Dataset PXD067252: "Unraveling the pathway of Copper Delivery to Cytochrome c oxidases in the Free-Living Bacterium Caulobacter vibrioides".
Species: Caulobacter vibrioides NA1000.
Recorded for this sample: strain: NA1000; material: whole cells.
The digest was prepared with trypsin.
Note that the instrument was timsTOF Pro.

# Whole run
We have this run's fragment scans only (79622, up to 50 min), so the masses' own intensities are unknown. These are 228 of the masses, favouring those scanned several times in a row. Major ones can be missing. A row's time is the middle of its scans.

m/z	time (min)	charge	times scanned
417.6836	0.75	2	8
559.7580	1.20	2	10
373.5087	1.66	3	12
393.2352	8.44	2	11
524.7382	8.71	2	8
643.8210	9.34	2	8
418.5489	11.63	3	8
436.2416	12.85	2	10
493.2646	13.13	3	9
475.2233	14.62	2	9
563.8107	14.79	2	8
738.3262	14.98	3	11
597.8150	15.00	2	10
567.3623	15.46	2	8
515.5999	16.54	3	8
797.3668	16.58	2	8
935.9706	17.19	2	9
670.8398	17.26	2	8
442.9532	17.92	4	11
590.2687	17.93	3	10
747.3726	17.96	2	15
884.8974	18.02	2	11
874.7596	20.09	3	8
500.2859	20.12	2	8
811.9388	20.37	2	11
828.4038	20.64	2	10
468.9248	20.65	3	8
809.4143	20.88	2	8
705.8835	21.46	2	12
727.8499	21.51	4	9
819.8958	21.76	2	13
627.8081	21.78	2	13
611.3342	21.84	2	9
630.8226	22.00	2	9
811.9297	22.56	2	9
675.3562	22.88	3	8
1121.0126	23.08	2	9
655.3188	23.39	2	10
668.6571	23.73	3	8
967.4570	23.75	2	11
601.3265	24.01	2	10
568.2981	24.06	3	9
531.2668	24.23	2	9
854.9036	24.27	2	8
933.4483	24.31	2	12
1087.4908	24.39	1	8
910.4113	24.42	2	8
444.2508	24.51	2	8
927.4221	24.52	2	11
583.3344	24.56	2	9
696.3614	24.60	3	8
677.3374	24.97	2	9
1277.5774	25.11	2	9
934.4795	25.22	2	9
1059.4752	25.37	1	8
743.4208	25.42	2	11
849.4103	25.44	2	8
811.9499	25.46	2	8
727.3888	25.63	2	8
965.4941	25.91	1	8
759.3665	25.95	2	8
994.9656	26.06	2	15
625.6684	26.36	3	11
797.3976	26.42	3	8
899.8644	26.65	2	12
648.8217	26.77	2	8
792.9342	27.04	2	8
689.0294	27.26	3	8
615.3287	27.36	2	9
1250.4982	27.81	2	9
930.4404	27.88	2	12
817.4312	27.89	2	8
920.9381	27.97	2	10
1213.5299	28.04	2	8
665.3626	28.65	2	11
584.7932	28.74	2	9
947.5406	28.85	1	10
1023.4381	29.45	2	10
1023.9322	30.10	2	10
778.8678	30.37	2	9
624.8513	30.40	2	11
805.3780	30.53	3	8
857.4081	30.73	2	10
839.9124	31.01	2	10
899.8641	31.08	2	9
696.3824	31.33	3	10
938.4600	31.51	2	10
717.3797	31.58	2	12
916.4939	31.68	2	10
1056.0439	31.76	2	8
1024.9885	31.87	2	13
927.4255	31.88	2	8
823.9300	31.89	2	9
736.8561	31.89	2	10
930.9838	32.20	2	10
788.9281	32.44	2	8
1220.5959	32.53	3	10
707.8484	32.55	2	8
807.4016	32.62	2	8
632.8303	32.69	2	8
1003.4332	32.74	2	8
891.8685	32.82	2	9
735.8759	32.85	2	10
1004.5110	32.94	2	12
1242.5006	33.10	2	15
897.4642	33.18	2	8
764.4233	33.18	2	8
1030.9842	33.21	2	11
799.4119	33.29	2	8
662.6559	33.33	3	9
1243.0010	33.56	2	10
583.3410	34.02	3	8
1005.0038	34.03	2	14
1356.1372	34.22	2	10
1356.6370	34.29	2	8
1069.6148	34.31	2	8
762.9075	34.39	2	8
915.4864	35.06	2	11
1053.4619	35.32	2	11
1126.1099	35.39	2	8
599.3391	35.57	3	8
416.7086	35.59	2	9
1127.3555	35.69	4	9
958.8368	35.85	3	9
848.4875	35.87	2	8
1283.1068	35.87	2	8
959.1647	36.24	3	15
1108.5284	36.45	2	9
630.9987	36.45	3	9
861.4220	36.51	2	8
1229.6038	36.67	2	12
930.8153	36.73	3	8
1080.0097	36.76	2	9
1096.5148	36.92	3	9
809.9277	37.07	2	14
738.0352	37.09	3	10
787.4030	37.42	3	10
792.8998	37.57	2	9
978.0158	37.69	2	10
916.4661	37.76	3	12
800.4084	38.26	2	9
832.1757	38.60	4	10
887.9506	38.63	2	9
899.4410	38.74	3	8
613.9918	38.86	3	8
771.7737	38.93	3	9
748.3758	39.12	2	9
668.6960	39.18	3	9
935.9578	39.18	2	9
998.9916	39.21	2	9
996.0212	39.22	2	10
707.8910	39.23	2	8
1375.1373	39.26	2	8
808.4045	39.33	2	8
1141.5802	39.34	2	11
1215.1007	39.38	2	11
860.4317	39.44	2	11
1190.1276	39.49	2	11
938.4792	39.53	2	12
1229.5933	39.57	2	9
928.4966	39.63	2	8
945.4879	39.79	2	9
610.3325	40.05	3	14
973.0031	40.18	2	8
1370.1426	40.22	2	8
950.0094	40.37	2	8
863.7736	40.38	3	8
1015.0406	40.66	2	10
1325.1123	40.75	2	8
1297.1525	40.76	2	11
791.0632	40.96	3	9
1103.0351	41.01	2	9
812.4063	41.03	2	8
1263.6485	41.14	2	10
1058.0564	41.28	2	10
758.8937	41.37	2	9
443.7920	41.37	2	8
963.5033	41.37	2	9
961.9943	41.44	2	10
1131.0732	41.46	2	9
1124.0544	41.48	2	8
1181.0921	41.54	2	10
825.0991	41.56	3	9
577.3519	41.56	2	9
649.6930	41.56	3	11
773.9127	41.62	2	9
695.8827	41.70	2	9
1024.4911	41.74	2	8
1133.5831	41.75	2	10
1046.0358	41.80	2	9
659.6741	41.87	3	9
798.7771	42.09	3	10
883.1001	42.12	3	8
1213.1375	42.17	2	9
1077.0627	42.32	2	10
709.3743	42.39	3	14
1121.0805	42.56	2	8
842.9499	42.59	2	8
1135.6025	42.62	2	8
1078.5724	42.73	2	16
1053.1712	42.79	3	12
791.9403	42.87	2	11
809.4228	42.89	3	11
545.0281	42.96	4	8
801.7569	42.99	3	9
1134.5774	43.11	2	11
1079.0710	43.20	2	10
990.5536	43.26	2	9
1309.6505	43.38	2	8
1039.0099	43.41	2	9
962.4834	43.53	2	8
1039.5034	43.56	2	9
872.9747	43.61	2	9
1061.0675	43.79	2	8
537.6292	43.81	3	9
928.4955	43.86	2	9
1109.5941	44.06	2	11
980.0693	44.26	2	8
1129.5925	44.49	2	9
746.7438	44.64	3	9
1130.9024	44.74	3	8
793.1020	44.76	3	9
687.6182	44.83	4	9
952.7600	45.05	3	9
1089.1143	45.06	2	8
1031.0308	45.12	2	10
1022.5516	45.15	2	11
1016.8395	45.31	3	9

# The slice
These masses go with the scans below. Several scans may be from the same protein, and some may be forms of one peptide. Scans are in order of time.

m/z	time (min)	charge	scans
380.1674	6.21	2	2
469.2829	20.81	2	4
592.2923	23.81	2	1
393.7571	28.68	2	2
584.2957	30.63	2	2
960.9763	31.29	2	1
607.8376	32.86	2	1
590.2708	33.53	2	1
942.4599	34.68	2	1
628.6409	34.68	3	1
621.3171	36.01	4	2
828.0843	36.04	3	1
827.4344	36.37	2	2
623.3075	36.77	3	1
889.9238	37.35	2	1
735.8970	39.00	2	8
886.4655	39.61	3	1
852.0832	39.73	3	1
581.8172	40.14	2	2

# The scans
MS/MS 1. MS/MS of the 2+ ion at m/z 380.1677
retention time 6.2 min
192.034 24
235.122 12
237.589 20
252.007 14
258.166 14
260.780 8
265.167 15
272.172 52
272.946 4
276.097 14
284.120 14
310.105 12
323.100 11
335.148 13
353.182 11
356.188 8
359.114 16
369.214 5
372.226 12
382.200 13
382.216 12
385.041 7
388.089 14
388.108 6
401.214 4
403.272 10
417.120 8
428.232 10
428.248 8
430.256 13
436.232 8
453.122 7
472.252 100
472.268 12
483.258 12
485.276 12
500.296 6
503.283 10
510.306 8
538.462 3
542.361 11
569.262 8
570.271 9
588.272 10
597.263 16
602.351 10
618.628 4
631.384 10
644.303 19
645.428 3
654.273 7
First choice: DGDAEPR
Conf.: confident
Fragment ions:
192.034 24 ?
235.122 12 ?
237.589 20 ?
252.007 14 ?
258.166 14 ?
260.780 8 ?
265.167 15 ?
272.172 52 y2
272.946 4 ?
276.097 14 ?
284.120 14 ?
310.105 12 ?
323.100 11 ?
335.148 13 ?
353.182 11 ?
356.188 8 ?
359.114 16 ?
369.214 5 ?
372.226 12 ?
382.200 13 ?
382.216 12 ?
385.041 7 ?
388.089 14 ?
388.108 6 ?
401.214 4 y3
403.272 10 ?
417.120 8 ?
428.232 10 ?
428.248 8 ?
430.256 13 ?
436.232 8 ?
453.122 7 ?
472.252 100 y4
472.268 12 ?
483.258 12 ?
485.276 12 ?
500.296 6 ?
503.283 10 ?
510.306 8 ?
538.462 3 ?
542.361 11 ?
569.262 8 y5-H2O
570.271 9 ?
588.272 10 ?
597.263 16 ?
602.351 10 ?
618.628 4 ?
631.384 10 ?
644.303 19 y6
645.428 3 ?
654.273 7 ?

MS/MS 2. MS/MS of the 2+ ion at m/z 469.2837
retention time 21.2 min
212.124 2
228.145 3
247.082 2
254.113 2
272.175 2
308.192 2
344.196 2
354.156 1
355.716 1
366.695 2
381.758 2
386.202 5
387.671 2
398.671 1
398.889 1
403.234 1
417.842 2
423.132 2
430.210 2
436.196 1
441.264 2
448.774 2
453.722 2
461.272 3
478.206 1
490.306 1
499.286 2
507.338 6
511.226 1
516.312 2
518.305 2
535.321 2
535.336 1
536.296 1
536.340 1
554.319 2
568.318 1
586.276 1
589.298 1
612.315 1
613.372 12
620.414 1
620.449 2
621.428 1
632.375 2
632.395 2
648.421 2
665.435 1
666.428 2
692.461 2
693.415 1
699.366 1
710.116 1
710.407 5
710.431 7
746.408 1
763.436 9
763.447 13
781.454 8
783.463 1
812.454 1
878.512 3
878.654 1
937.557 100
First choice: RAPPILDR
Conf.: confident
Fragment ions:
212.124 2 ?
228.145 3 b2
247.082 2 ?
254.113 2 ?
272.175 2 ?
308.192 2 ?
344.196 2 ?
354.156 1 ?
355.716 1 y6++
366.695 2 ?
381.758 2 ?
386.202 5 y3-NH3
387.671 2 ?
398.671 1 ?
398.889 1 ?
403.234 1 y3
417.842 2 ?
423.132 2 ?
430.210 2 ?
436.196 1 ?
441.264 2 ?
448.774 2 ?
453.722 2 ?
461.272 3 ?
478.206 1 ?
490.306 1 ?
499.286 2 y4-NH3
507.338 6 a5
511.226 1 ?
516.312 2 y4
518.305 2 b5-NH3
535.321 2 ?
535.336 1 b5
536.296 1 ?
536.340 1 ?
554.319 2 ?
568.318 1 ?
586.276 1 ?
589.298 1 ?
612.315 1 ?
613.372 12 y5
620.414 1 ?
620.449 2 ?
621.428 1 ?
632.375 2 ?
632.395 2 ?
648.421 2 b6
665.435 1 ?
666.428 2 ?
692.461 2 ?
693.415 1 ?
699.366 1 ?
710.116 1 ?
710.407 5 ?
710.431 7 y6
746.408 1 b7-NH3
763.436 9 ?
763.447 13 b7
781.454 8 y7
783.463 1 ?
812.454 1 ?
878.512 3 ?
878.654 1 ?
937.557 100 precursor

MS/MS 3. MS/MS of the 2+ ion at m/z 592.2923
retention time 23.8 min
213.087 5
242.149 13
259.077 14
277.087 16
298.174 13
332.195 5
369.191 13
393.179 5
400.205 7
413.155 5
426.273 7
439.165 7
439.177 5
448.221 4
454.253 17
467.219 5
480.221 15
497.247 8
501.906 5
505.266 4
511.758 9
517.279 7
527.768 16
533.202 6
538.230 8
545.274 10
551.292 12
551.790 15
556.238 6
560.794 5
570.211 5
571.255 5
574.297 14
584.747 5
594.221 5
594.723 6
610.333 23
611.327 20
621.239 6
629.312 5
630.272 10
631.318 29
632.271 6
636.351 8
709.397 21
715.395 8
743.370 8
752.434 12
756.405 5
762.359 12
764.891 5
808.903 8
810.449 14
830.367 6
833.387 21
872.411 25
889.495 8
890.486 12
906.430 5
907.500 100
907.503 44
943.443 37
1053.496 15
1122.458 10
First choice: EM(ox)PTVIQGGVH
Conf.: confident
Fragment ions:
213.087 5 b2-CH4SO
242.149 13 ?
259.077 14 b2-H2O
277.087 16 b2
298.174 13 int(PTV)
332.195 5 ?
369.191 13 y4
393.179 5 ?
400.205 7 ?
413.155 5 ?
426.273 7 ?
439.165 7 ?
439.177 5 ?
448.221 4 ?
454.253 17 y9++
467.219 5 ?
480.221 15 y5-NH3
497.247 8 y5
501.906 5 ?
505.266 4 ?
511.758 9 ?
517.279 7 ?
527.768 16 y10++
533.202 6 ?
538.230 8 ?
545.274 10 ?
551.292 12 ?
551.790 15 ?
556.238 6 b5-H2O
560.794 5 ?
570.211 5 ?
571.255 5 ?
574.297 14 ?
584.747 5 ?
594.221 5 ?
594.723 6 ?
610.333 23 y6
611.327 20 ?
621.239 6 ?
629.312 5 ?
630.272 10 ?
631.318 29 ?
632.271 6 ?
636.351 8 ?
709.397 21 y7
715.395 8 ?
743.370 8 ?
752.434 12 ?
756.405 5 ?
762.359 12 ?
764.891 5 ?
808.903 8 ?
810.449 14 y8
830.367 6 ?
833.387 21 ?
872.411 25 b8
889.495 8 y9-H2O
890.486 12 y9-NH3
906.430 5 ?
907.500 100 y9
907.503 44 ?
943.443 37 ?
1053.496 15 ?
1122.458 10 ?

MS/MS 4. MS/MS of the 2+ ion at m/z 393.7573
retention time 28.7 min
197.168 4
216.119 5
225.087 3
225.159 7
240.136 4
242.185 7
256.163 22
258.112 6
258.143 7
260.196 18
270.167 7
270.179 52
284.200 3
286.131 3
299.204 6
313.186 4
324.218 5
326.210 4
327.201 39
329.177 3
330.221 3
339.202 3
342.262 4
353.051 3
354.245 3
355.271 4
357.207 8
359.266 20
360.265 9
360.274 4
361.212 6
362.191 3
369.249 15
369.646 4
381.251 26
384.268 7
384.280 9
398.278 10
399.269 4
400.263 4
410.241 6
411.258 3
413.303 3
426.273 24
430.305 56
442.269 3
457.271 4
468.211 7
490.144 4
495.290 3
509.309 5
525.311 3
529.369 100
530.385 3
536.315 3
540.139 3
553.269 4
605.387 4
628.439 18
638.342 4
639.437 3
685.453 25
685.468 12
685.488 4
First choice: TGVVAVLK
Conf.: confident
Fragment ions:
197.168 4 ?
216.119 5 ?
225.087 3 ?
225.159 7 ?
240.136 4 b3-H2O
242.185 7 y2-H2O
256.163 22 int(GVV)
258.112 6 ?
258.143 7 b3
260.196 18 y2
270.167 7 ?
270.179 52 int(VVA)
284.200 3 ?
286.131 3 ?
299.204 6 ?
313.186 4 ?
324.218 5 ?
326.210 4 ?
327.201 39 int(GVVA)
329.177 3 ?
330.221 3 ?
339.202 3 b4-H2O
342.262 4 ?
353.051 3 ?
354.245 3 ?
355.271 4 ?
357.207 8 b4
359.266 20 y3
360.265 9 ?
360.274 4 ?
361.212 6 ?
362.191 3 ?
369.249 15 int(VVAV)
369.646 4 ?
381.251 26 ?
384.268 7 ?
384.280 9 ?
398.278 10 ?
399.269 4 ?
400.263 4 ?
410.241 6 b5-H2O
411.258 3 ?
413.303 3 ?
426.273 24 ?
430.305 56 y4
442.269 3 ?
457.271 4 ?
468.211 7 ?
490.144 4 ?
495.290 3 ?
509.309 5 b6-H2O
525.311 3 ?
529.369 100 y5
530.385 3 ?
536.315 3 ?
540.139 3 ?
553.269 4 ?
605.387 4 ?
628.439 18 y6
638.342 4 ?
639.437 3 ?
685.453 25 ?
685.468 12 y7
685.488 4 ?

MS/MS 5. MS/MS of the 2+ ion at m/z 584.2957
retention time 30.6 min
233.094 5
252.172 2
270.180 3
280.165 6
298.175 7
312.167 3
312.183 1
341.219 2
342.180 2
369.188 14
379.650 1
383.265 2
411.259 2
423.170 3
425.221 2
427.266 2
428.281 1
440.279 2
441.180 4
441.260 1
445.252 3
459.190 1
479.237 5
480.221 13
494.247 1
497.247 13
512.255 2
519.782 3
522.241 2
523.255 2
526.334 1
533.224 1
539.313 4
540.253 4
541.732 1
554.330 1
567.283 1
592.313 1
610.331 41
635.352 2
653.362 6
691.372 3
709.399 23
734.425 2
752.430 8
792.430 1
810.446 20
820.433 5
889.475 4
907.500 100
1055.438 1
Compared with scan 3, this peptide measures about 15.99 Da lighter. The peaks in common include that scan's y4, y5, y6, y7, y8 and y9.
First choice: EMPTVIQGGVH
Conf.: confident
Fragment ions:
233.094 5 a2
252.172 2 ?
270.180 3 ?
280.165 6 int(PTV-H2O)
298.175 7 int(PTV)
312.167 3 y3
312.183 1 ?
341.219 2 int(VIQ)
342.180 2 int(QGGV)
369.188 14 y4
379.650 1 ?
383.265 2 ?
411.259 2 int(PTVI)
423.170 3 ?
425.221 2 ?
427.266 2 ?
428.281 1 ?
440.279 2 ?
441.180 4 b4-H2O
441.260 1 ?
445.252 3 y9-H2O++
459.190 1 b4
479.237 5 ?
480.221 13 y5-NH3
494.247 1 ?
497.247 13 y5
512.255 2 ?
519.782 3 ?
522.241 2 ?
523.255 2 ?
526.334 1 ?
533.224 1 ?
539.313 4 ?
540.253 4 b5-H2O
541.732 1 ?
554.330 1 ?
567.283 1 ?
592.313 1 ?
610.331 41 y6
635.352 2 ?
653.362 6 ?
691.372 3 ?
709.399 23 y7
734.425 2 ?
752.430 8 ?
792.430 1 y8-H2O
810.446 20 y8
820.433 5 ?
889.475 4 ?
907.500 100 y9
1055.438 1 ?

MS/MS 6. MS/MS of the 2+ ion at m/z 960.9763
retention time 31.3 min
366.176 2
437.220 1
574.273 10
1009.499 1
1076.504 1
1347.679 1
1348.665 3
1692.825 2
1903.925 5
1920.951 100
First choice: DIHAHPELGFQEVETAK
Conf.: probable
Fragment ions:
366.176 2 b3
437.220 1 b4
574.273 10 b5
1009.499 1 ?
1076.504 1 ?
1347.679 1 y12
1348.665 3 ?
1692.825 2 y15
1903.925 5 ?
1920.951 100 precursor

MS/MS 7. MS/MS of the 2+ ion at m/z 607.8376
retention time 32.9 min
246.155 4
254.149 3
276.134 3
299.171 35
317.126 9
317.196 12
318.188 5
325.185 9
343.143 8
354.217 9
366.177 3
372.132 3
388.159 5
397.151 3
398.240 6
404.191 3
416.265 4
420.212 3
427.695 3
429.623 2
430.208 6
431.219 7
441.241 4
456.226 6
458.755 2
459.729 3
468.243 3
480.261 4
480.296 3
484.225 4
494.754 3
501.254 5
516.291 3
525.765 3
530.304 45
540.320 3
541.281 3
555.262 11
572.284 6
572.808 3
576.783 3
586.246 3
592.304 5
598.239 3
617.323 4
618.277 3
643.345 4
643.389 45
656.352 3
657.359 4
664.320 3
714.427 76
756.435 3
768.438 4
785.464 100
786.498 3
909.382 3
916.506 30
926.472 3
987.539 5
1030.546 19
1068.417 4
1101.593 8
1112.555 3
First choice: LANMAAINVAAR
Conf.: confident
Fragment ions:
246.155 4 y2
254.149 3 ?
276.134 3 ?
299.171 35 b3
317.126 9 int(ANM)
317.196 12 y3
318.188 5 ?
325.185 9 ?
343.143 8 ?
354.217 9 ?
366.177 3 ?
372.132 3 ?
388.159 5 ?
397.151 3 ?
398.240 6 int(AINV)
404.191 3 ?
416.265 4 y4
420.212 3 ?
427.695 3 ?
429.623 2 ?
430.208 6 b4
431.219 7 ?
441.241 4 ?
456.226 6 ?
458.755 2 y9++
459.729 3 ?
468.243 3 ?
480.261 4 ?
480.296 3 ?
484.225 4 b5-NH3
494.754 3 ?
501.254 5 b5
516.291 3 ?
525.765 3 ?
530.304 45 y5
540.320 3 ?
541.281 3 ?
555.262 11 b6-NH3
572.284 6 b6
572.808 3 ?
576.783 3 ?
586.246 3 ?
592.304 5 ?
598.239 3 ?
617.323 4 ?
618.277 3 ?
643.345 4 ?
643.389 45 y6
656.352 3 ?
657.359 4 ?
664.320 3 ?
714.427 76 y7
756.435 3 ?
768.438 4 y8-NH3
785.464 100 y8
786.498 3 ?
909.382 3 ?
916.506 30 y9
926.472 3 ?
987.539 5 ?
1030.546 19 y10
1068.417 4 ?
1101.593 8 y11
1112.555 3 ?

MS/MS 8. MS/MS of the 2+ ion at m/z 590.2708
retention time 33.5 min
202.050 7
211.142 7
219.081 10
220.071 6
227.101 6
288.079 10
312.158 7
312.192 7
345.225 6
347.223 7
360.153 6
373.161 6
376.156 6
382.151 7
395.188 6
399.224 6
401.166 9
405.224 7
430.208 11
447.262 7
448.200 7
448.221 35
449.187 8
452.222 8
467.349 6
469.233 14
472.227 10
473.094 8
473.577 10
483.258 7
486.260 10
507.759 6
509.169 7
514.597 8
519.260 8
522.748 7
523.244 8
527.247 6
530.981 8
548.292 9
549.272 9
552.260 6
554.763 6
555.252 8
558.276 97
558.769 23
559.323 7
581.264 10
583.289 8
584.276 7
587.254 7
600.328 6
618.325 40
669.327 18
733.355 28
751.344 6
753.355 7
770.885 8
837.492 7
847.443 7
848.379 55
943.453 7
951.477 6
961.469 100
First choice: AM(ox)LDDGLWDK
Conf.: confident
Fragment ions:
202.050 7 ?
211.142 7 ?
219.081 10 b2
220.071 6 ?
227.101 6 ?
288.079 10 ?
312.158 7 ?
312.192 7 ?
345.225 6 ?
347.223 7 ?
360.153 6 ?
373.161 6 ?
376.156 6 int(M(ox)LD)
382.151 7 ?
395.188 6 ?
399.224 6 ?
401.166 9 int(LDDG)
405.224 7 ?
430.208 11 y3-H2O
447.262 7 ?
448.200 7 ?
448.221 35 y3
449.187 8 ?
452.222 8 ?
467.349 6 ?
469.233 14 ?
472.227 10 y8-H2O++
473.094 8 ?
473.577 10 ?
483.258 7 ?
486.260 10 ?
507.759 6 ?
509.169 7 ?
514.597 8 ?
519.260 8 ?
522.748 7 ?
523.244 8 ?
527.247 6 ?
530.981 8 ?
548.292 9 ?
549.272 9 ?
552.260 6 ?
554.763 6 y9++
555.252 8 ?
558.276 97 precursor-CH4SO++
558.769 23 ?
559.323 7 ?
581.264 10 precursor-H2O++
583.289 8 ?
584.276 7 ?
587.254 7 ?
600.328 6 ?
618.325 40 y5
669.327 18 ?
733.355 28 y6
751.344 6 ?
753.355 7 ?
770.885 8 ?
837.492 7 ?
847.443 7 ?
848.379 55 y7
943.453 7 y8-H2O
951.477 6 ?
961.469 100 y8

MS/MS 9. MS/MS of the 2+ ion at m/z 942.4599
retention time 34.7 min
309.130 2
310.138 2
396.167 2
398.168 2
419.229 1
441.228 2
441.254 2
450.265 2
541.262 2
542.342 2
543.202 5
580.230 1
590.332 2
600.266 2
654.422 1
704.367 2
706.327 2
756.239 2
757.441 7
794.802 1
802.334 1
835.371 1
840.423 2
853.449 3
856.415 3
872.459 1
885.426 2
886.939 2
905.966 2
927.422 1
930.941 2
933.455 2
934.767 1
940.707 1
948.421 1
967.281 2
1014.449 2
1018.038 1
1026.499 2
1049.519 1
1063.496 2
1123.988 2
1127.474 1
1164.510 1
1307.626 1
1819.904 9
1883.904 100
First choice: GGHGSM(ox)PSATIDPVLMAAR
Conf.: probable
Fragment ions:
309.130 2 b4
310.138 2 ?
396.167 2 b5
398.168 2 ?
419.229 1 ?
441.228 2 ?
441.254 2 ?
450.265 2 ?
541.262 2 ?
542.342 2 ?
543.202 5 b6
580.230 1 ?
590.332 2 ?
600.266 2 ?
654.422 1 ?
704.367 2 ?
706.327 2 ?
756.239 2 ?
757.441 7 y7
794.802 1 ?
802.334 1 ?
835.371 1 b10-CH4SO
840.423 2 ?
853.449 3 ?
856.415 3 ?
872.459 1 y8
885.426 2 y17++
886.939 2 ?
905.966 2 ?
927.422 1 ?
930.941 2 ?
933.455 2 precursor-H2O++
934.767 1 ?
940.707 1 ?
948.421 1 ?
967.281 2 ?
1014.449 2 ?
1018.038 1 ?
1026.499 2 ?
1049.519 1 ?
1063.496 2 ?
1123.988 2 ?
1127.474 1 b12
1164.510 1 ?
1307.626 1 ?
1819.904 9 ?
1883.904 100 precursor

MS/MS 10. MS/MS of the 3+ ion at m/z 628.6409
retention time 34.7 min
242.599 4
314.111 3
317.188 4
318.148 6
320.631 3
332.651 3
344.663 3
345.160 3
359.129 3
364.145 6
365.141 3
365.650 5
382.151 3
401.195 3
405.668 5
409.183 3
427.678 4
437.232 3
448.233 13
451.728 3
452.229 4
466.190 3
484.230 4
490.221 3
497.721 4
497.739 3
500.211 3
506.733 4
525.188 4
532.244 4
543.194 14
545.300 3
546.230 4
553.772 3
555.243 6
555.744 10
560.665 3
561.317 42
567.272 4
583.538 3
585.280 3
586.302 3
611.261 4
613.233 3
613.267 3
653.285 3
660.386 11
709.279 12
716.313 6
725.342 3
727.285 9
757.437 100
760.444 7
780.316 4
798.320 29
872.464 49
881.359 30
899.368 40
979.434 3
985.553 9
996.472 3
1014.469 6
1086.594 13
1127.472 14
Same neutral mass as scan 9, at another charge and at about the same time. Recurring here: scan 9's b6, b12, y7 and y8.
First choice: GGHGSM(ox)PSATIDPVLMAAR
Conf.: confident
Fragment ions:
242.599 4 ?
314.111 3 ?
317.188 4 y3
318.148 6 ?
320.631 3 b7++
332.651 3 ?
344.663 3 ?
345.160 3 ?
359.129 3 ?
364.145 6 b8++
365.141 3 ?
365.650 5 ?
382.151 3 ?
401.195 3 ?
405.668 5 ?
409.183 3 ?
427.678 4 ?
437.232 3 ?
448.233 13 y4
451.728 3 ?
452.229 4 ?
466.190 3 ?
484.230 4 ?
490.221 3 ?
497.721 4 b11-H2O++
497.739 3 ?
500.211 3 ?
506.733 4 b11++
525.188 4 b6-H2O
532.244 4 ?
543.194 14 b6
545.300 3 ?
546.230 4 ?
553.772 3 ?
555.243 6 b12-H2O++
555.744 10 ?
560.665 3 ?
561.317 42 y5
567.272 4 ?
583.538 3 ?
585.280 3 ?
586.302 3 ?
611.261 4 ?
613.233 3 ?
613.267 3 ?
653.285 3 ?
660.386 11 y6
709.279 12 b8-H2O
716.313 6 ?
725.342 3 ?
727.285 9 b8
757.437 100 y7
760.444 7 ?
780.316 4 b9-H2O
798.320 29 b9
872.464 49 y8
881.359 30 b10-H2O
899.368 40 b10
979.434 3 ?
985.553 9 y9
996.472 3 ?
1014.469 6 ?
1086.594 13 y10
1127.472 14 b12

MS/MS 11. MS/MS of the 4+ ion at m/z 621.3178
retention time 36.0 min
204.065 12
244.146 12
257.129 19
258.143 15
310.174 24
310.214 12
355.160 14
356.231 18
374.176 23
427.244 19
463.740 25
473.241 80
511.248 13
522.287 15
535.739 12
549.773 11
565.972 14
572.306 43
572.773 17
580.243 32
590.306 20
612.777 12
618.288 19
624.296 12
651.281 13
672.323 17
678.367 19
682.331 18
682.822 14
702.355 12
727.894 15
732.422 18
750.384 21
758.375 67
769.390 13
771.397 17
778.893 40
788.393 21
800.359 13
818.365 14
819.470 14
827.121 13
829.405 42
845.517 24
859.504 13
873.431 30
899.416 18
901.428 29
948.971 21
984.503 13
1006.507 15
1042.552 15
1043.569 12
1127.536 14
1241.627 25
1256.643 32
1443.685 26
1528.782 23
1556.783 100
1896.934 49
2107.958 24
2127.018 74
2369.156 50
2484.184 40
First choice: IGGKPDYGFALHVGSGPAGEVYYK
Conf.: confident
Fragment ions:
204.065 12 ?
244.146 12 ?
257.129 19 ?
258.143 15 ?
310.174 24 y2
310.214 12 ?
355.160 14 int(PAGE)
356.231 18 b4
374.176 23 ?
427.244 19 ?
463.740 25 y8++
473.241 80 y3
511.248 13 ?
522.287 15 ?
535.739 12 ?
549.773 11 ?
565.972 14 ?
572.306 43 y4
572.773 17 ?
580.243 32 int(PDYGF)
590.306 20 ?
612.777 12 ?
618.288 19 ?
624.296 12 ?
651.281 13 int(PDYGFA)
672.323 17 ?
678.367 19 b13++
682.331 18 y13++
682.822 14 ?
702.355 12 ?
727.894 15 ?
732.422 18 ?
750.384 21 b15++
758.375 67 y6
769.390 13 ?
771.397 17 y22+++
778.893 40 b16++
788.393 21 b8
800.359 13 ?
818.365 14 ?
819.470 14 ?
827.121 13 ?
829.405 42 y7
845.517 24 ?
859.504 13 ?
873.431 30 ?
899.416 18 ?
901.428 29 ?
948.971 21 y18-H2O++
984.503 13 ?
1006.507 15 b10
1042.552 15 ?
1043.569 12 ?
1127.536 14 y11
1241.627 25 precursor++
1256.643 32 b12
1443.685 26 ?
1528.782 23 a16
1556.783 100 b16
1896.934 49 y18-H2O
2107.958 24 ?
2127.018 74 y20
2369.156 50 y23
2484.184 40 ?

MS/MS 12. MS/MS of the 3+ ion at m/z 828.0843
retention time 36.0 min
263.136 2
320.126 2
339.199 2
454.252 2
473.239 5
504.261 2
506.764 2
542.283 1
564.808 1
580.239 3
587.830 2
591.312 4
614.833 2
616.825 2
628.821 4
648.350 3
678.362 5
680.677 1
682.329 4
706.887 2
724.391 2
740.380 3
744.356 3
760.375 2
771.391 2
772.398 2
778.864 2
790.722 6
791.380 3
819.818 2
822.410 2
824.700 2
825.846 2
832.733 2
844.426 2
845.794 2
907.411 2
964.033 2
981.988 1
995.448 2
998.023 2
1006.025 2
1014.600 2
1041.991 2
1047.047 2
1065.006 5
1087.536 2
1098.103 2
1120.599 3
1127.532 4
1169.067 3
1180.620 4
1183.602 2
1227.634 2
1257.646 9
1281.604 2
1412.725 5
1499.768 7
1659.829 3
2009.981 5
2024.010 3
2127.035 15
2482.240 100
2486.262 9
The same neutral mass as scan 11, in a different charge state and at about the same time. Recurring here: that scan's b13++, y3, y11, y13++ and y20.
First choice: IGGKPDYGFALHVGSGPAGEVYYK
Conf.: probable
Fragment ions:
263.136 2 ?
320.126 2 ?
339.199 2 b4-NH3
454.252 2 ?
473.239 5 y3
504.261 2 ?
506.764 2 ?
542.283 1 ?
564.808 1 ?
580.239 3 ?
587.830 2 ?
591.312 4 ?
614.833 2 ?
616.825 2 ?
628.821 4 b12++
648.350 3 ?
678.362 5 b13++
680.677 1 ?
682.329 4 y13++
706.887 2 ?
724.391 2 ?
740.380 3 ?
744.356 3 ?
760.375 2 ?
771.391 2 ?
772.398 2 ?
778.864 2 ?
790.722 6 ?
791.380 3 ?
819.818 2 ?
822.410 2 precursor-NH3+++
824.700 2 ?
825.846 2 ?
832.733 2 ?
844.426 2 ?
845.794 2 ?
907.411 2 ?
964.033 2 ?
981.988 1 ?
995.448 2 ?
998.023 2 ?
1006.025 2 ?
1014.600 2 ?
1041.991 2 ?
1047.047 2 ?
1065.006 5 ?
1087.536 2 ?
1098.103 2 ?
1120.599 3 ?
1127.532 4 y11
1169.067 3 ?
1180.620 4 ?
1183.602 2 ?
1227.634 2 ?
1257.646 9 ?
1281.604 2 ?
1412.725 5 b14
1499.768 7 b15
1659.829 3 ?
2009.981 5 b21
2024.010 3 ?
2127.035 15 y20
2482.240 100 precursor
2486.262 9 ?

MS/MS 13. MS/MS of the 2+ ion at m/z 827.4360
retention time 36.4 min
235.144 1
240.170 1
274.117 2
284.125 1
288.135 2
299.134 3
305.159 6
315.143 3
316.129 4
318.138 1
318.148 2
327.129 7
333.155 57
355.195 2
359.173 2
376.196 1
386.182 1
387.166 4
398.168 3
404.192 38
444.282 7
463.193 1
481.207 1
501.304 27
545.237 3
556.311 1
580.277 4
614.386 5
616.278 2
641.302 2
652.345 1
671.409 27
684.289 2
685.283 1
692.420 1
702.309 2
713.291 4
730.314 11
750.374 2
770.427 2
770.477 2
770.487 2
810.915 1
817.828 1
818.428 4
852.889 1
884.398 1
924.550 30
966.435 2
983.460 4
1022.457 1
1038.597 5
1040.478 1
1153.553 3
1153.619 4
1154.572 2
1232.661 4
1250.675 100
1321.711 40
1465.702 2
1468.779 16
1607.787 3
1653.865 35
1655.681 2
First choice: NAFAPDNPGVGIGPISK
Conf.: confident
Fragment ions:
235.144 1 ?
240.170 1 ?
274.117 2 ?
284.125 1 int(APD)
288.135 2 ?
299.134 3 ?
305.159 6 a3
315.143 3 b3-H2O
316.129 4 b3-NH3
318.138 1 ?
318.148 2 ?
327.129 7 int(PDN)
333.155 57 b3
355.195 2 int(GPIS)
359.173 2 ?
376.196 1 a4
386.182 1 b4-H2O
387.166 4 b4-NH3
398.168 3 int(APDN)
404.192 38 b4
444.282 7 y4
463.193 1 ?
481.207 1 int(PDNPG)
501.304 27 y5
545.237 3 ?
556.311 1 ?
580.277 4 ?
614.386 5 y6
616.278 2 b6
641.302 2 ?
652.345 1 ?
671.409 27 y7
684.289 2 ?
685.283 1 ?
692.420 1 ?
702.309 2 ?
713.291 4 b7-NH3
730.314 11 b7
750.374 2 ?
770.427 2 ?
770.477 2 y8
770.487 2 ?
810.915 1 ?
817.828 1 ?
818.428 4 precursor-H2O++
852.889 1 ?
884.398 1 b9
924.550 30 y10
966.435 2 b10-NH3
983.460 4 b10
1022.457 1 b11-H2O
1038.597 5 y11
1040.478 1 b11
1153.553 3 b12
1153.619 4 y12
1154.572 2 ?
1232.661 4 y13-H2O
1250.675 100 y13
1321.711 40 y14
1465.702 2 ?
1468.779 16 y15
1607.787 3 ?
1653.865 35 precursor
1655.681 2 ?

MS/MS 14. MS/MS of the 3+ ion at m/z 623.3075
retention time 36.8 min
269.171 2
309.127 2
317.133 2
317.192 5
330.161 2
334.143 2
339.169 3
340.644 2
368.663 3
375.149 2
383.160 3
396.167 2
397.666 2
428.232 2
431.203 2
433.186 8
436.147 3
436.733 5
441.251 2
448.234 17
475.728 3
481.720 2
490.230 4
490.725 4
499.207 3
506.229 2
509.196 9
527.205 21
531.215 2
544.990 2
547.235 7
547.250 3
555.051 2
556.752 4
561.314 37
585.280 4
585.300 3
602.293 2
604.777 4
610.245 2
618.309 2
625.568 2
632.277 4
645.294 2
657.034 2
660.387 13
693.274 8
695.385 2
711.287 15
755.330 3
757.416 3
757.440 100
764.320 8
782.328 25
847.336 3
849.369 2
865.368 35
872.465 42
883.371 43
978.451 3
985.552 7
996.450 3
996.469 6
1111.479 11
Relative to scan 10, the neutral mass is about 16.00 Da lighter. Recurring here: scan 10's y3, y4, y5, y6, y7, y8 and y9. Shifted by that mass: scan 10's b6 to 527.205, b8 to 711.287, b9 to 782.328, b10 to 883.371, b12 to 1111.479.
First choice: GGHGSMPSATIDPVLMAAR
Conf.: confident
Fragment ions:
269.171 2 ?
309.127 2 b4
317.133 2 ?
317.192 5 y3
330.161 2 ?
334.143 2 ?
339.169 3 ?
340.644 2 ?
368.663 3 ?
375.149 2 ?
383.160 3 ?
396.167 2 b5
397.666 2 ?
428.232 2 ?
431.203 2 y4-NH3
433.186 8 b10-H2O++
436.147 3 ?
436.733 5 y8++
441.251 2 int(PVLM)
448.234 17 y4
475.728 3 ?
481.720 2 ?
490.230 4 ?
490.725 4 ?
499.207 3 a6
506.229 2 ?
509.196 9 b6-H2O
527.205 21 b6
531.215 2 ?
544.990 2 ?
547.235 7 b12-H2O++
547.250 3 ?
555.051 2 ?
556.752 4 ?
561.314 37 y5
585.280 4 ?
585.300 3 y17+++
602.293 2 ?
604.777 4 b13++
610.245 2 ?
618.309 2 ?
625.568 2 ?
632.277 4 ?
645.294 2 b14-H2O++
657.034 2 ?
660.387 13 y6
693.274 8 b8-H2O
695.385 2 ?
711.287 15 b8
755.330 3 ?
757.416 3 ?
757.440 100 y7
764.320 8 b9-H2O
782.328 25 b9
847.336 3 ?
849.369 2 ?
865.368 35 b10-H2O
872.465 42 y8
883.371 43 b10
978.451 3 b11-H2O
985.552 7 y9
996.450 3 b11
996.469 6 ?
1111.479 11 b12

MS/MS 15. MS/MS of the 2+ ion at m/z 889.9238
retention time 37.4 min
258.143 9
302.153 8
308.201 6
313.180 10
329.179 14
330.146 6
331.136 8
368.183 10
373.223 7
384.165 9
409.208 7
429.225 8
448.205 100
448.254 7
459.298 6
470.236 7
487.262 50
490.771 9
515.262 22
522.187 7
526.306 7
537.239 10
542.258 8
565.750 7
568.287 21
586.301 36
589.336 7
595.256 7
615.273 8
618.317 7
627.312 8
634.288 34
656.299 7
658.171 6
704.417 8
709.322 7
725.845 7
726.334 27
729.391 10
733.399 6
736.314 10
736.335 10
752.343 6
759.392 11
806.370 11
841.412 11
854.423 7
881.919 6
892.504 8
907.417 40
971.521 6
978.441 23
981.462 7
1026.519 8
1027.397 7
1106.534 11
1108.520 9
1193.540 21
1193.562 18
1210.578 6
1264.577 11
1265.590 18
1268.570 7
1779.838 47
First choice: SGLAWASQATATWN(deam)GEK
Conf.: probable
Fragment ions:
258.143 9 b3
302.153 8 ?
308.201 6 ?
313.180 10 ?
329.179 14 b4
330.146 6 ?
331.136 8 ?
368.183 10 ?
373.223 7 ?
384.165 9 ?
409.208 7 ?
429.225 8 ?
448.205 100 y4
448.254 7 ?
459.298 6 ?
470.236 7 ?
487.262 50 ?
490.771 9 ?
515.262 22 b5
522.187 7 ?
526.306 7 ?
537.239 10 ?
542.258 8 ?
565.750 7 ?
568.287 21 b6-H2O
586.301 36 b6
589.336 7 ?
595.256 7 ?
615.273 8 ?
618.317 7 ?
627.312 8 ?
634.288 34 y5
656.299 7 ?
658.171 6 ?
704.417 8 ?
709.322 7 ?
725.845 7 y13++
726.334 27 ?
729.391 10 ?
733.399 6 ?
736.314 10 ?
736.335 10 ?
752.343 6 y14-H2O++
759.392 11 ?
806.370 11 y7
841.412 11 ?
854.423 7 b9-H2O
881.919 6 ?
892.504 8 ?
907.417 40 y8
971.521 6 ?
978.441 23 y9
981.462 7 ?
1026.519 8 b11-H2O
1027.397 7 ?
1106.534 11 ?
1108.520 9 ?
1193.540 21 y11
1193.562 18 ?
1210.578 6 ?
1264.577 11 y12
1265.590 18 ?
1268.570 7 ?
1779.838 47 ?

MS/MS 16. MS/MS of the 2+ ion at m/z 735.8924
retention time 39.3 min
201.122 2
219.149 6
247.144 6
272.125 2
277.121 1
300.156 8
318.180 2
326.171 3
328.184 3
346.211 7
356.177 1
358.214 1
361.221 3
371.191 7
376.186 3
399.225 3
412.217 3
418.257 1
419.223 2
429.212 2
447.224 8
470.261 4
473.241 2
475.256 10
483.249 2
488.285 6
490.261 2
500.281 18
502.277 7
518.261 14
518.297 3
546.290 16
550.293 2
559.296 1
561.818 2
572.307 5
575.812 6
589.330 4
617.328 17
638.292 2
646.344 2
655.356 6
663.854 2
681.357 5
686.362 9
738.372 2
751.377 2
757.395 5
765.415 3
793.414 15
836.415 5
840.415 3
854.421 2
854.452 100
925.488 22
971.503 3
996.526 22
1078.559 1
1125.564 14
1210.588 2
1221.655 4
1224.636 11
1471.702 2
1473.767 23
First choice: FVVEAAPAWPVER
Conf.: confident
Fragment ions:
201.122 2 ?
219.149 6 a2
247.144 6 b2
272.125 2 int(EAA)
277.121 1 ?
300.156 8 int(VEA)
318.180 2 ?
326.171 3 int(PVE)
328.184 3 int(VVE)
346.211 7 b3
356.177 1 ?
358.214 1 ?
361.221 3 ?
371.191 7 int(VEAA)
376.186 3 ?
399.225 3 int(VVEA)
412.217 3 ?
418.257 1 ?
419.223 2 ?
429.212 2 ?
447.224 8 ?
470.261 4 ?
473.241 2 ?
475.256 10 b4
483.249 2 y4-NH3
488.285 6 ?
490.261 2 ?
500.281 18 y4
502.277 7 ?
518.261 14 ?
518.297 3 a5
546.290 16 b5
550.293 2 ?
559.296 1 ?
561.818 2 ?
572.307 5 ?
575.812 6 ?
589.330 4 a6
617.328 17 b6
638.292 2 ?
646.344 2 ?
655.356 6 ?
663.854 2 ?
681.357 5 ?
686.362 9 y5
738.372 2 ?
751.377 2 ?
757.395 5 y6
765.415 3 ?
793.414 15 ?
836.415 5 ?
840.415 3 ?
854.421 2 ?
854.452 100 y7
925.488 22 y8
971.503 3 b9
996.526 22 y9
1078.559 1 ?
1125.564 14 y10
1210.588 2 ?
1221.655 4 ?
1224.636 11 y11
1471.702 2 ?
1473.767 23 ?

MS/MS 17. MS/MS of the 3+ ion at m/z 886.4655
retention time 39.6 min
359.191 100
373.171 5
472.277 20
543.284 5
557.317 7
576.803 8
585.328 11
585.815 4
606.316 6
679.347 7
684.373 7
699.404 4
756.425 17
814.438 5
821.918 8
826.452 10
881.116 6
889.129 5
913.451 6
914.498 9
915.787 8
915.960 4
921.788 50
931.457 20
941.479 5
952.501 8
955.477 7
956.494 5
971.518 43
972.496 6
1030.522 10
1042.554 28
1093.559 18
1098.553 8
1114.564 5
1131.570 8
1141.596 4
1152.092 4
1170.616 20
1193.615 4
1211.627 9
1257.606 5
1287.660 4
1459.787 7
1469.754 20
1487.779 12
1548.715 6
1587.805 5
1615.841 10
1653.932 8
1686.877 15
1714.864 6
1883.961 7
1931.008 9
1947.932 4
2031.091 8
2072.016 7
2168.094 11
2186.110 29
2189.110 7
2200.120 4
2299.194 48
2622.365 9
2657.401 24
First choice: EKDPSAFGVVTVGSIQAGSAGNIIPDK
Conf.: confident
Fragment ions:
359.191 100 y3
373.171 5 b3
472.277 20 y4
543.284 5 ?
557.317 7 ?
576.803 8 y12-H2O++
585.328 11 ?
585.815 4 y12++
606.316 6 ?
679.347 7 ?
684.373 7 ?
699.404 4 y6
756.425 17 y7
814.438 5 y17++
821.918 8 ?
826.452 10 ?
881.116 6 ?
889.129 5 ?
913.451 6 b9-H2O
914.498 9 y9
915.787 8 ?
915.960 4 b19++
921.788 50 ?
931.457 20 b9
941.479 5 ?
952.501 8 ?
955.477 7 ?
956.494 5 ?
971.518 43 y10
972.496 6 ?
1030.522 10 b10
1042.554 28 y11
1093.559 18 b23++
1098.553 8 ?
1114.564 5 ?
1131.570 8 b11
1141.596 4 b24-NH3++
1152.092 4 ?
1170.616 20 y12
1193.615 4 ?
1211.627 9 ?
1257.606 5 ?
1287.660 4 b13
1459.787 7 a15
1469.754 20 b15-H2O
1487.779 12 b15
1548.715 6 ?
1587.805 5 ?
1615.841 10 b16
1653.932 8 ?
1686.877 15 b17
1714.864 6 ?
1883.961 7 b20-H2O
1931.008 9 ?
1947.932 4 ?
2031.091 8 ?
2072.016 7 ?
2168.094 11 b23-H2O
2186.110 29 b23
2189.110 7 ?
2200.120 4 ?
2299.194 48 b24
2622.365 9 ?
2657.401 24 ?

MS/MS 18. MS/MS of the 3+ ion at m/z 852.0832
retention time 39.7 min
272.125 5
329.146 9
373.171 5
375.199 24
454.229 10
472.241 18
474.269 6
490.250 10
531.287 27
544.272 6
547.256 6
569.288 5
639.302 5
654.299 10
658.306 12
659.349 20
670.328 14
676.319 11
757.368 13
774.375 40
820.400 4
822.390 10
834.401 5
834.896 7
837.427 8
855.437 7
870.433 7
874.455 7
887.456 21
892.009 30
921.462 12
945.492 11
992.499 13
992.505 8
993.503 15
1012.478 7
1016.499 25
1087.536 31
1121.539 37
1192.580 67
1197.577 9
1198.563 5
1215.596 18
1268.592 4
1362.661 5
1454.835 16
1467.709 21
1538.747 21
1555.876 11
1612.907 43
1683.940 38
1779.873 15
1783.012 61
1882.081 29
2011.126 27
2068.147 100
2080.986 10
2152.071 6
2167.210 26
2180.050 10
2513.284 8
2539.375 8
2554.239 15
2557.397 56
First choice: LTAHC(cam)APAVAEAFQAELDQGVAER
Conf.: confident
Fragment ions:
272.125 5 int(AEA)
329.146 9 int(QAE)
373.171 5 ?
375.199 24 y3
454.229 10 ?
472.241 18 ?
474.269 6 y4
490.250 10 ?
531.287 27 y5
544.272 6 y10++
547.256 6 ?
569.288 5 ?
639.302 5 ?
654.299 10 b6
658.306 12 ?
659.349 20 y6
670.328 14 b13++
676.319 11 ?
757.368 13 ?
774.375 40 y7
820.400 4 ?
822.390 10 b8
834.401 5 b16++
834.896 7 b16++ 13C
837.427 8 ?
855.437 7 ?
870.433 7 y8-NH3
874.455 7 ?
887.456 21 y8
892.009 30 ?
921.462 12 b9
945.492 11 ?
992.499 13 b10
992.505 8 ?
993.503 15 b10 13C
1012.478 7 b19++
1016.499 25 y9
1087.536 31 y10
1121.539 37 b11
1192.580 67 b12
1197.577 9 y11-H2O
1198.563 5 y11-NH3
1215.596 18 y11
1268.592 4 ?
1362.661 5 y12
1454.835 16 ?
1467.709 21 b14
1538.747 21 b15
1555.876 11 ?
1612.907 43 ?
1683.940 38 ?
1779.873 15 ?
1783.012 61 ?
1882.081 29 ?
2011.126 27 ?
2068.147 100 ?
2080.986 10 b20
2152.071 6 ?
2167.210 26 ?
2180.050 10 b21
2513.284 8 ?
2539.375 8 ?
2554.239 15 precursor
2557.397 56 ?

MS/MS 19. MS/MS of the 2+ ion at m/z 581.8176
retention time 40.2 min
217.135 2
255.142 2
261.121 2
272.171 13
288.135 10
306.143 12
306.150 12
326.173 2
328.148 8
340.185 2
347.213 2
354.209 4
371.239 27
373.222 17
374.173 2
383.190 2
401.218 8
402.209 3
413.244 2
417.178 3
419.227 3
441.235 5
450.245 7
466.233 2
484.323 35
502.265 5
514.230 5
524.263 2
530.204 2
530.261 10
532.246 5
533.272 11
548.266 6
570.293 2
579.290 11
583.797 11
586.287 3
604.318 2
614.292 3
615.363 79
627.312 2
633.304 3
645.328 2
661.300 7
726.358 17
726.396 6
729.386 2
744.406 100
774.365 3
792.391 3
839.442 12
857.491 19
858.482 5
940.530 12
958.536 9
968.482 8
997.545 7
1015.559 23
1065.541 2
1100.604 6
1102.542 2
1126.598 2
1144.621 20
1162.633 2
First choice: FGTLEMIVPR
Conf.: confident
Fragment ions:
217.135 2 ?
255.142 2 y2-NH3
261.121 2 ?
272.171 13 y2
288.135 10 b3-H2O
306.143 12 b3
306.150 12 ?
326.173 2 ?
328.148 8 ?
340.185 2 ?
347.213 2 ?
354.209 4 y3-NH3
371.239 27 y3
373.222 17 ?
374.173 2 int(LEM)
383.190 2 ?
401.218 8 b4-H2O
402.209 3 ?
413.244 2 ?
417.178 3 ?
419.227 3 b4
441.235 5 ?
450.245 7 ?
466.233 2 ?
484.323 35 y4
502.265 5 ?
514.230 5 ?
524.263 2 ?
530.204 2 ?
530.261 10 b5-H2O
532.246 5 ?
533.272 11 ?
548.266 6 b5
570.293 2 ?
579.290 11 ?
583.797 11 ?
586.287 3 ?
604.318 2 ?
614.292 3 ?
615.363 79 y5
627.312 2 ?
633.304 3 ?
645.328 2 ?
661.300 7 b6-H2O
726.358 17 ?
726.396 6 y6-H2O
729.386 2 ?
744.406 100 y6
774.365 3 ?
792.391 3 b7
839.442 12 ?
857.491 19 y7
858.482 5 ?
940.530 12 y8-H2O
958.536 9 y8
968.482 8 ?
997.545 7 y9-H2O
1015.559 23 y9
1065.541 2 ?
1100.604 6 ?
1102.542 2 ?
1126.598 2 ?
1144.621 20 ?
1162.633 2 precursor

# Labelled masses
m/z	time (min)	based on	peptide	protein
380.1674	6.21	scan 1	DGDAEPR	Ribonuclease, CafA family (A0A0H3C9R2)
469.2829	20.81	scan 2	RAPPILDR	Ribonuclease, CafA family (A0A0H3C9R2)
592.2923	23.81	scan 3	EM(ox)PTVIQGGVH	purC1
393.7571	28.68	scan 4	TGVVAVLK	N-acyl-L-amino acid amidohydrolase (A0A0H3CBR1)
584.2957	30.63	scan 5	EMPTVIQGGVH	purC1
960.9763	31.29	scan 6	DIHAHPELGFQEVETAK	N-acyl-L-amino acid amidohydrolase (A0A0H3CBR1)
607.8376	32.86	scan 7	LANMAAINVAAR	Ribonuclease, CafA family (A0A0H3C9R2)
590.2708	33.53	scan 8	AM(ox)LDDGLWDK	N-acyl-L-amino acid amidohydrolase (A0A0H3CBR1)
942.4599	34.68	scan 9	GGHGSM(ox)PSATIDPVLMAAR	N-acyl-L-amino acid amidohydrolase (A0A0H3CBR1)
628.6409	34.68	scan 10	GGHGSM(ox)PSATIDPVLMAAR	N-acyl-L-amino acid amidohydrolase (A0A0H3CBR1)
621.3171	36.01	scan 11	IGGKPDYGFALHVGSGPAGEVYYK	N-acyl-L-amino acid amidohydrolase (A0A0H3CBR1)
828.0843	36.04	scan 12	IGGKPDYGFALHVGSGPAGEVYYK	N-acyl-L-amino acid amidohydrolase (A0A0H3CBR1)
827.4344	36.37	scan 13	NAFAPDNPGVGIGPISK	Ribonuclease, CafA family (A0A0H3C9R2)
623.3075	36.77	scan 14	GGHGSMPSATIDPVLMAAR	N-acyl-L-amino acid amidohydrolase (A0A0H3CBR1)
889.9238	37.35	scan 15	SGLAWASQATATWN(deam)GEK	N-acyl-L-amino acid amidohydrolase (A0A0H3CBR1)
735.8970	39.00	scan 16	FVVEAAPAWPVER	Ribonuclease, CafA family (A0A0H3C9R2)
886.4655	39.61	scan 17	EKDPSAFGVVTVGSIQAGSAGNIIPDK	N-acyl-L-amino acid amidohydrolase (A0A0H3CBR1)
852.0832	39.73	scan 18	LTAHC(cam)APAVAEAFQAELDQGVAER	Ribonuclease, CafA family (A0A0H3C9R2)
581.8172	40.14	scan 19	FGTLEMIVPR	Ribonuclease, CafA family (A0A0H3C9R2)

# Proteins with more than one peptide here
- Scans 1, 2, 7, 13, 16, 18 and 19: 7 peptides of Ribonuclease, CafA family (CCNA_02426, A0A0H3C9R2). These scans cover residues 198-209, 240-274, 279-285, 307-330 and 335-347 of its 353 residues.
- Scans 4, 6, 8, 9, 10, 11, 12, 14, 15 and 17: 7 peptides of N-acyl-L-amino acid amidohydrolase (CCNA_02900, A0A0H3CBR1). These scans cover residues 49-65, 85-92, 114-130, 180-213, 232-250 and 262-288 of its 437 residues.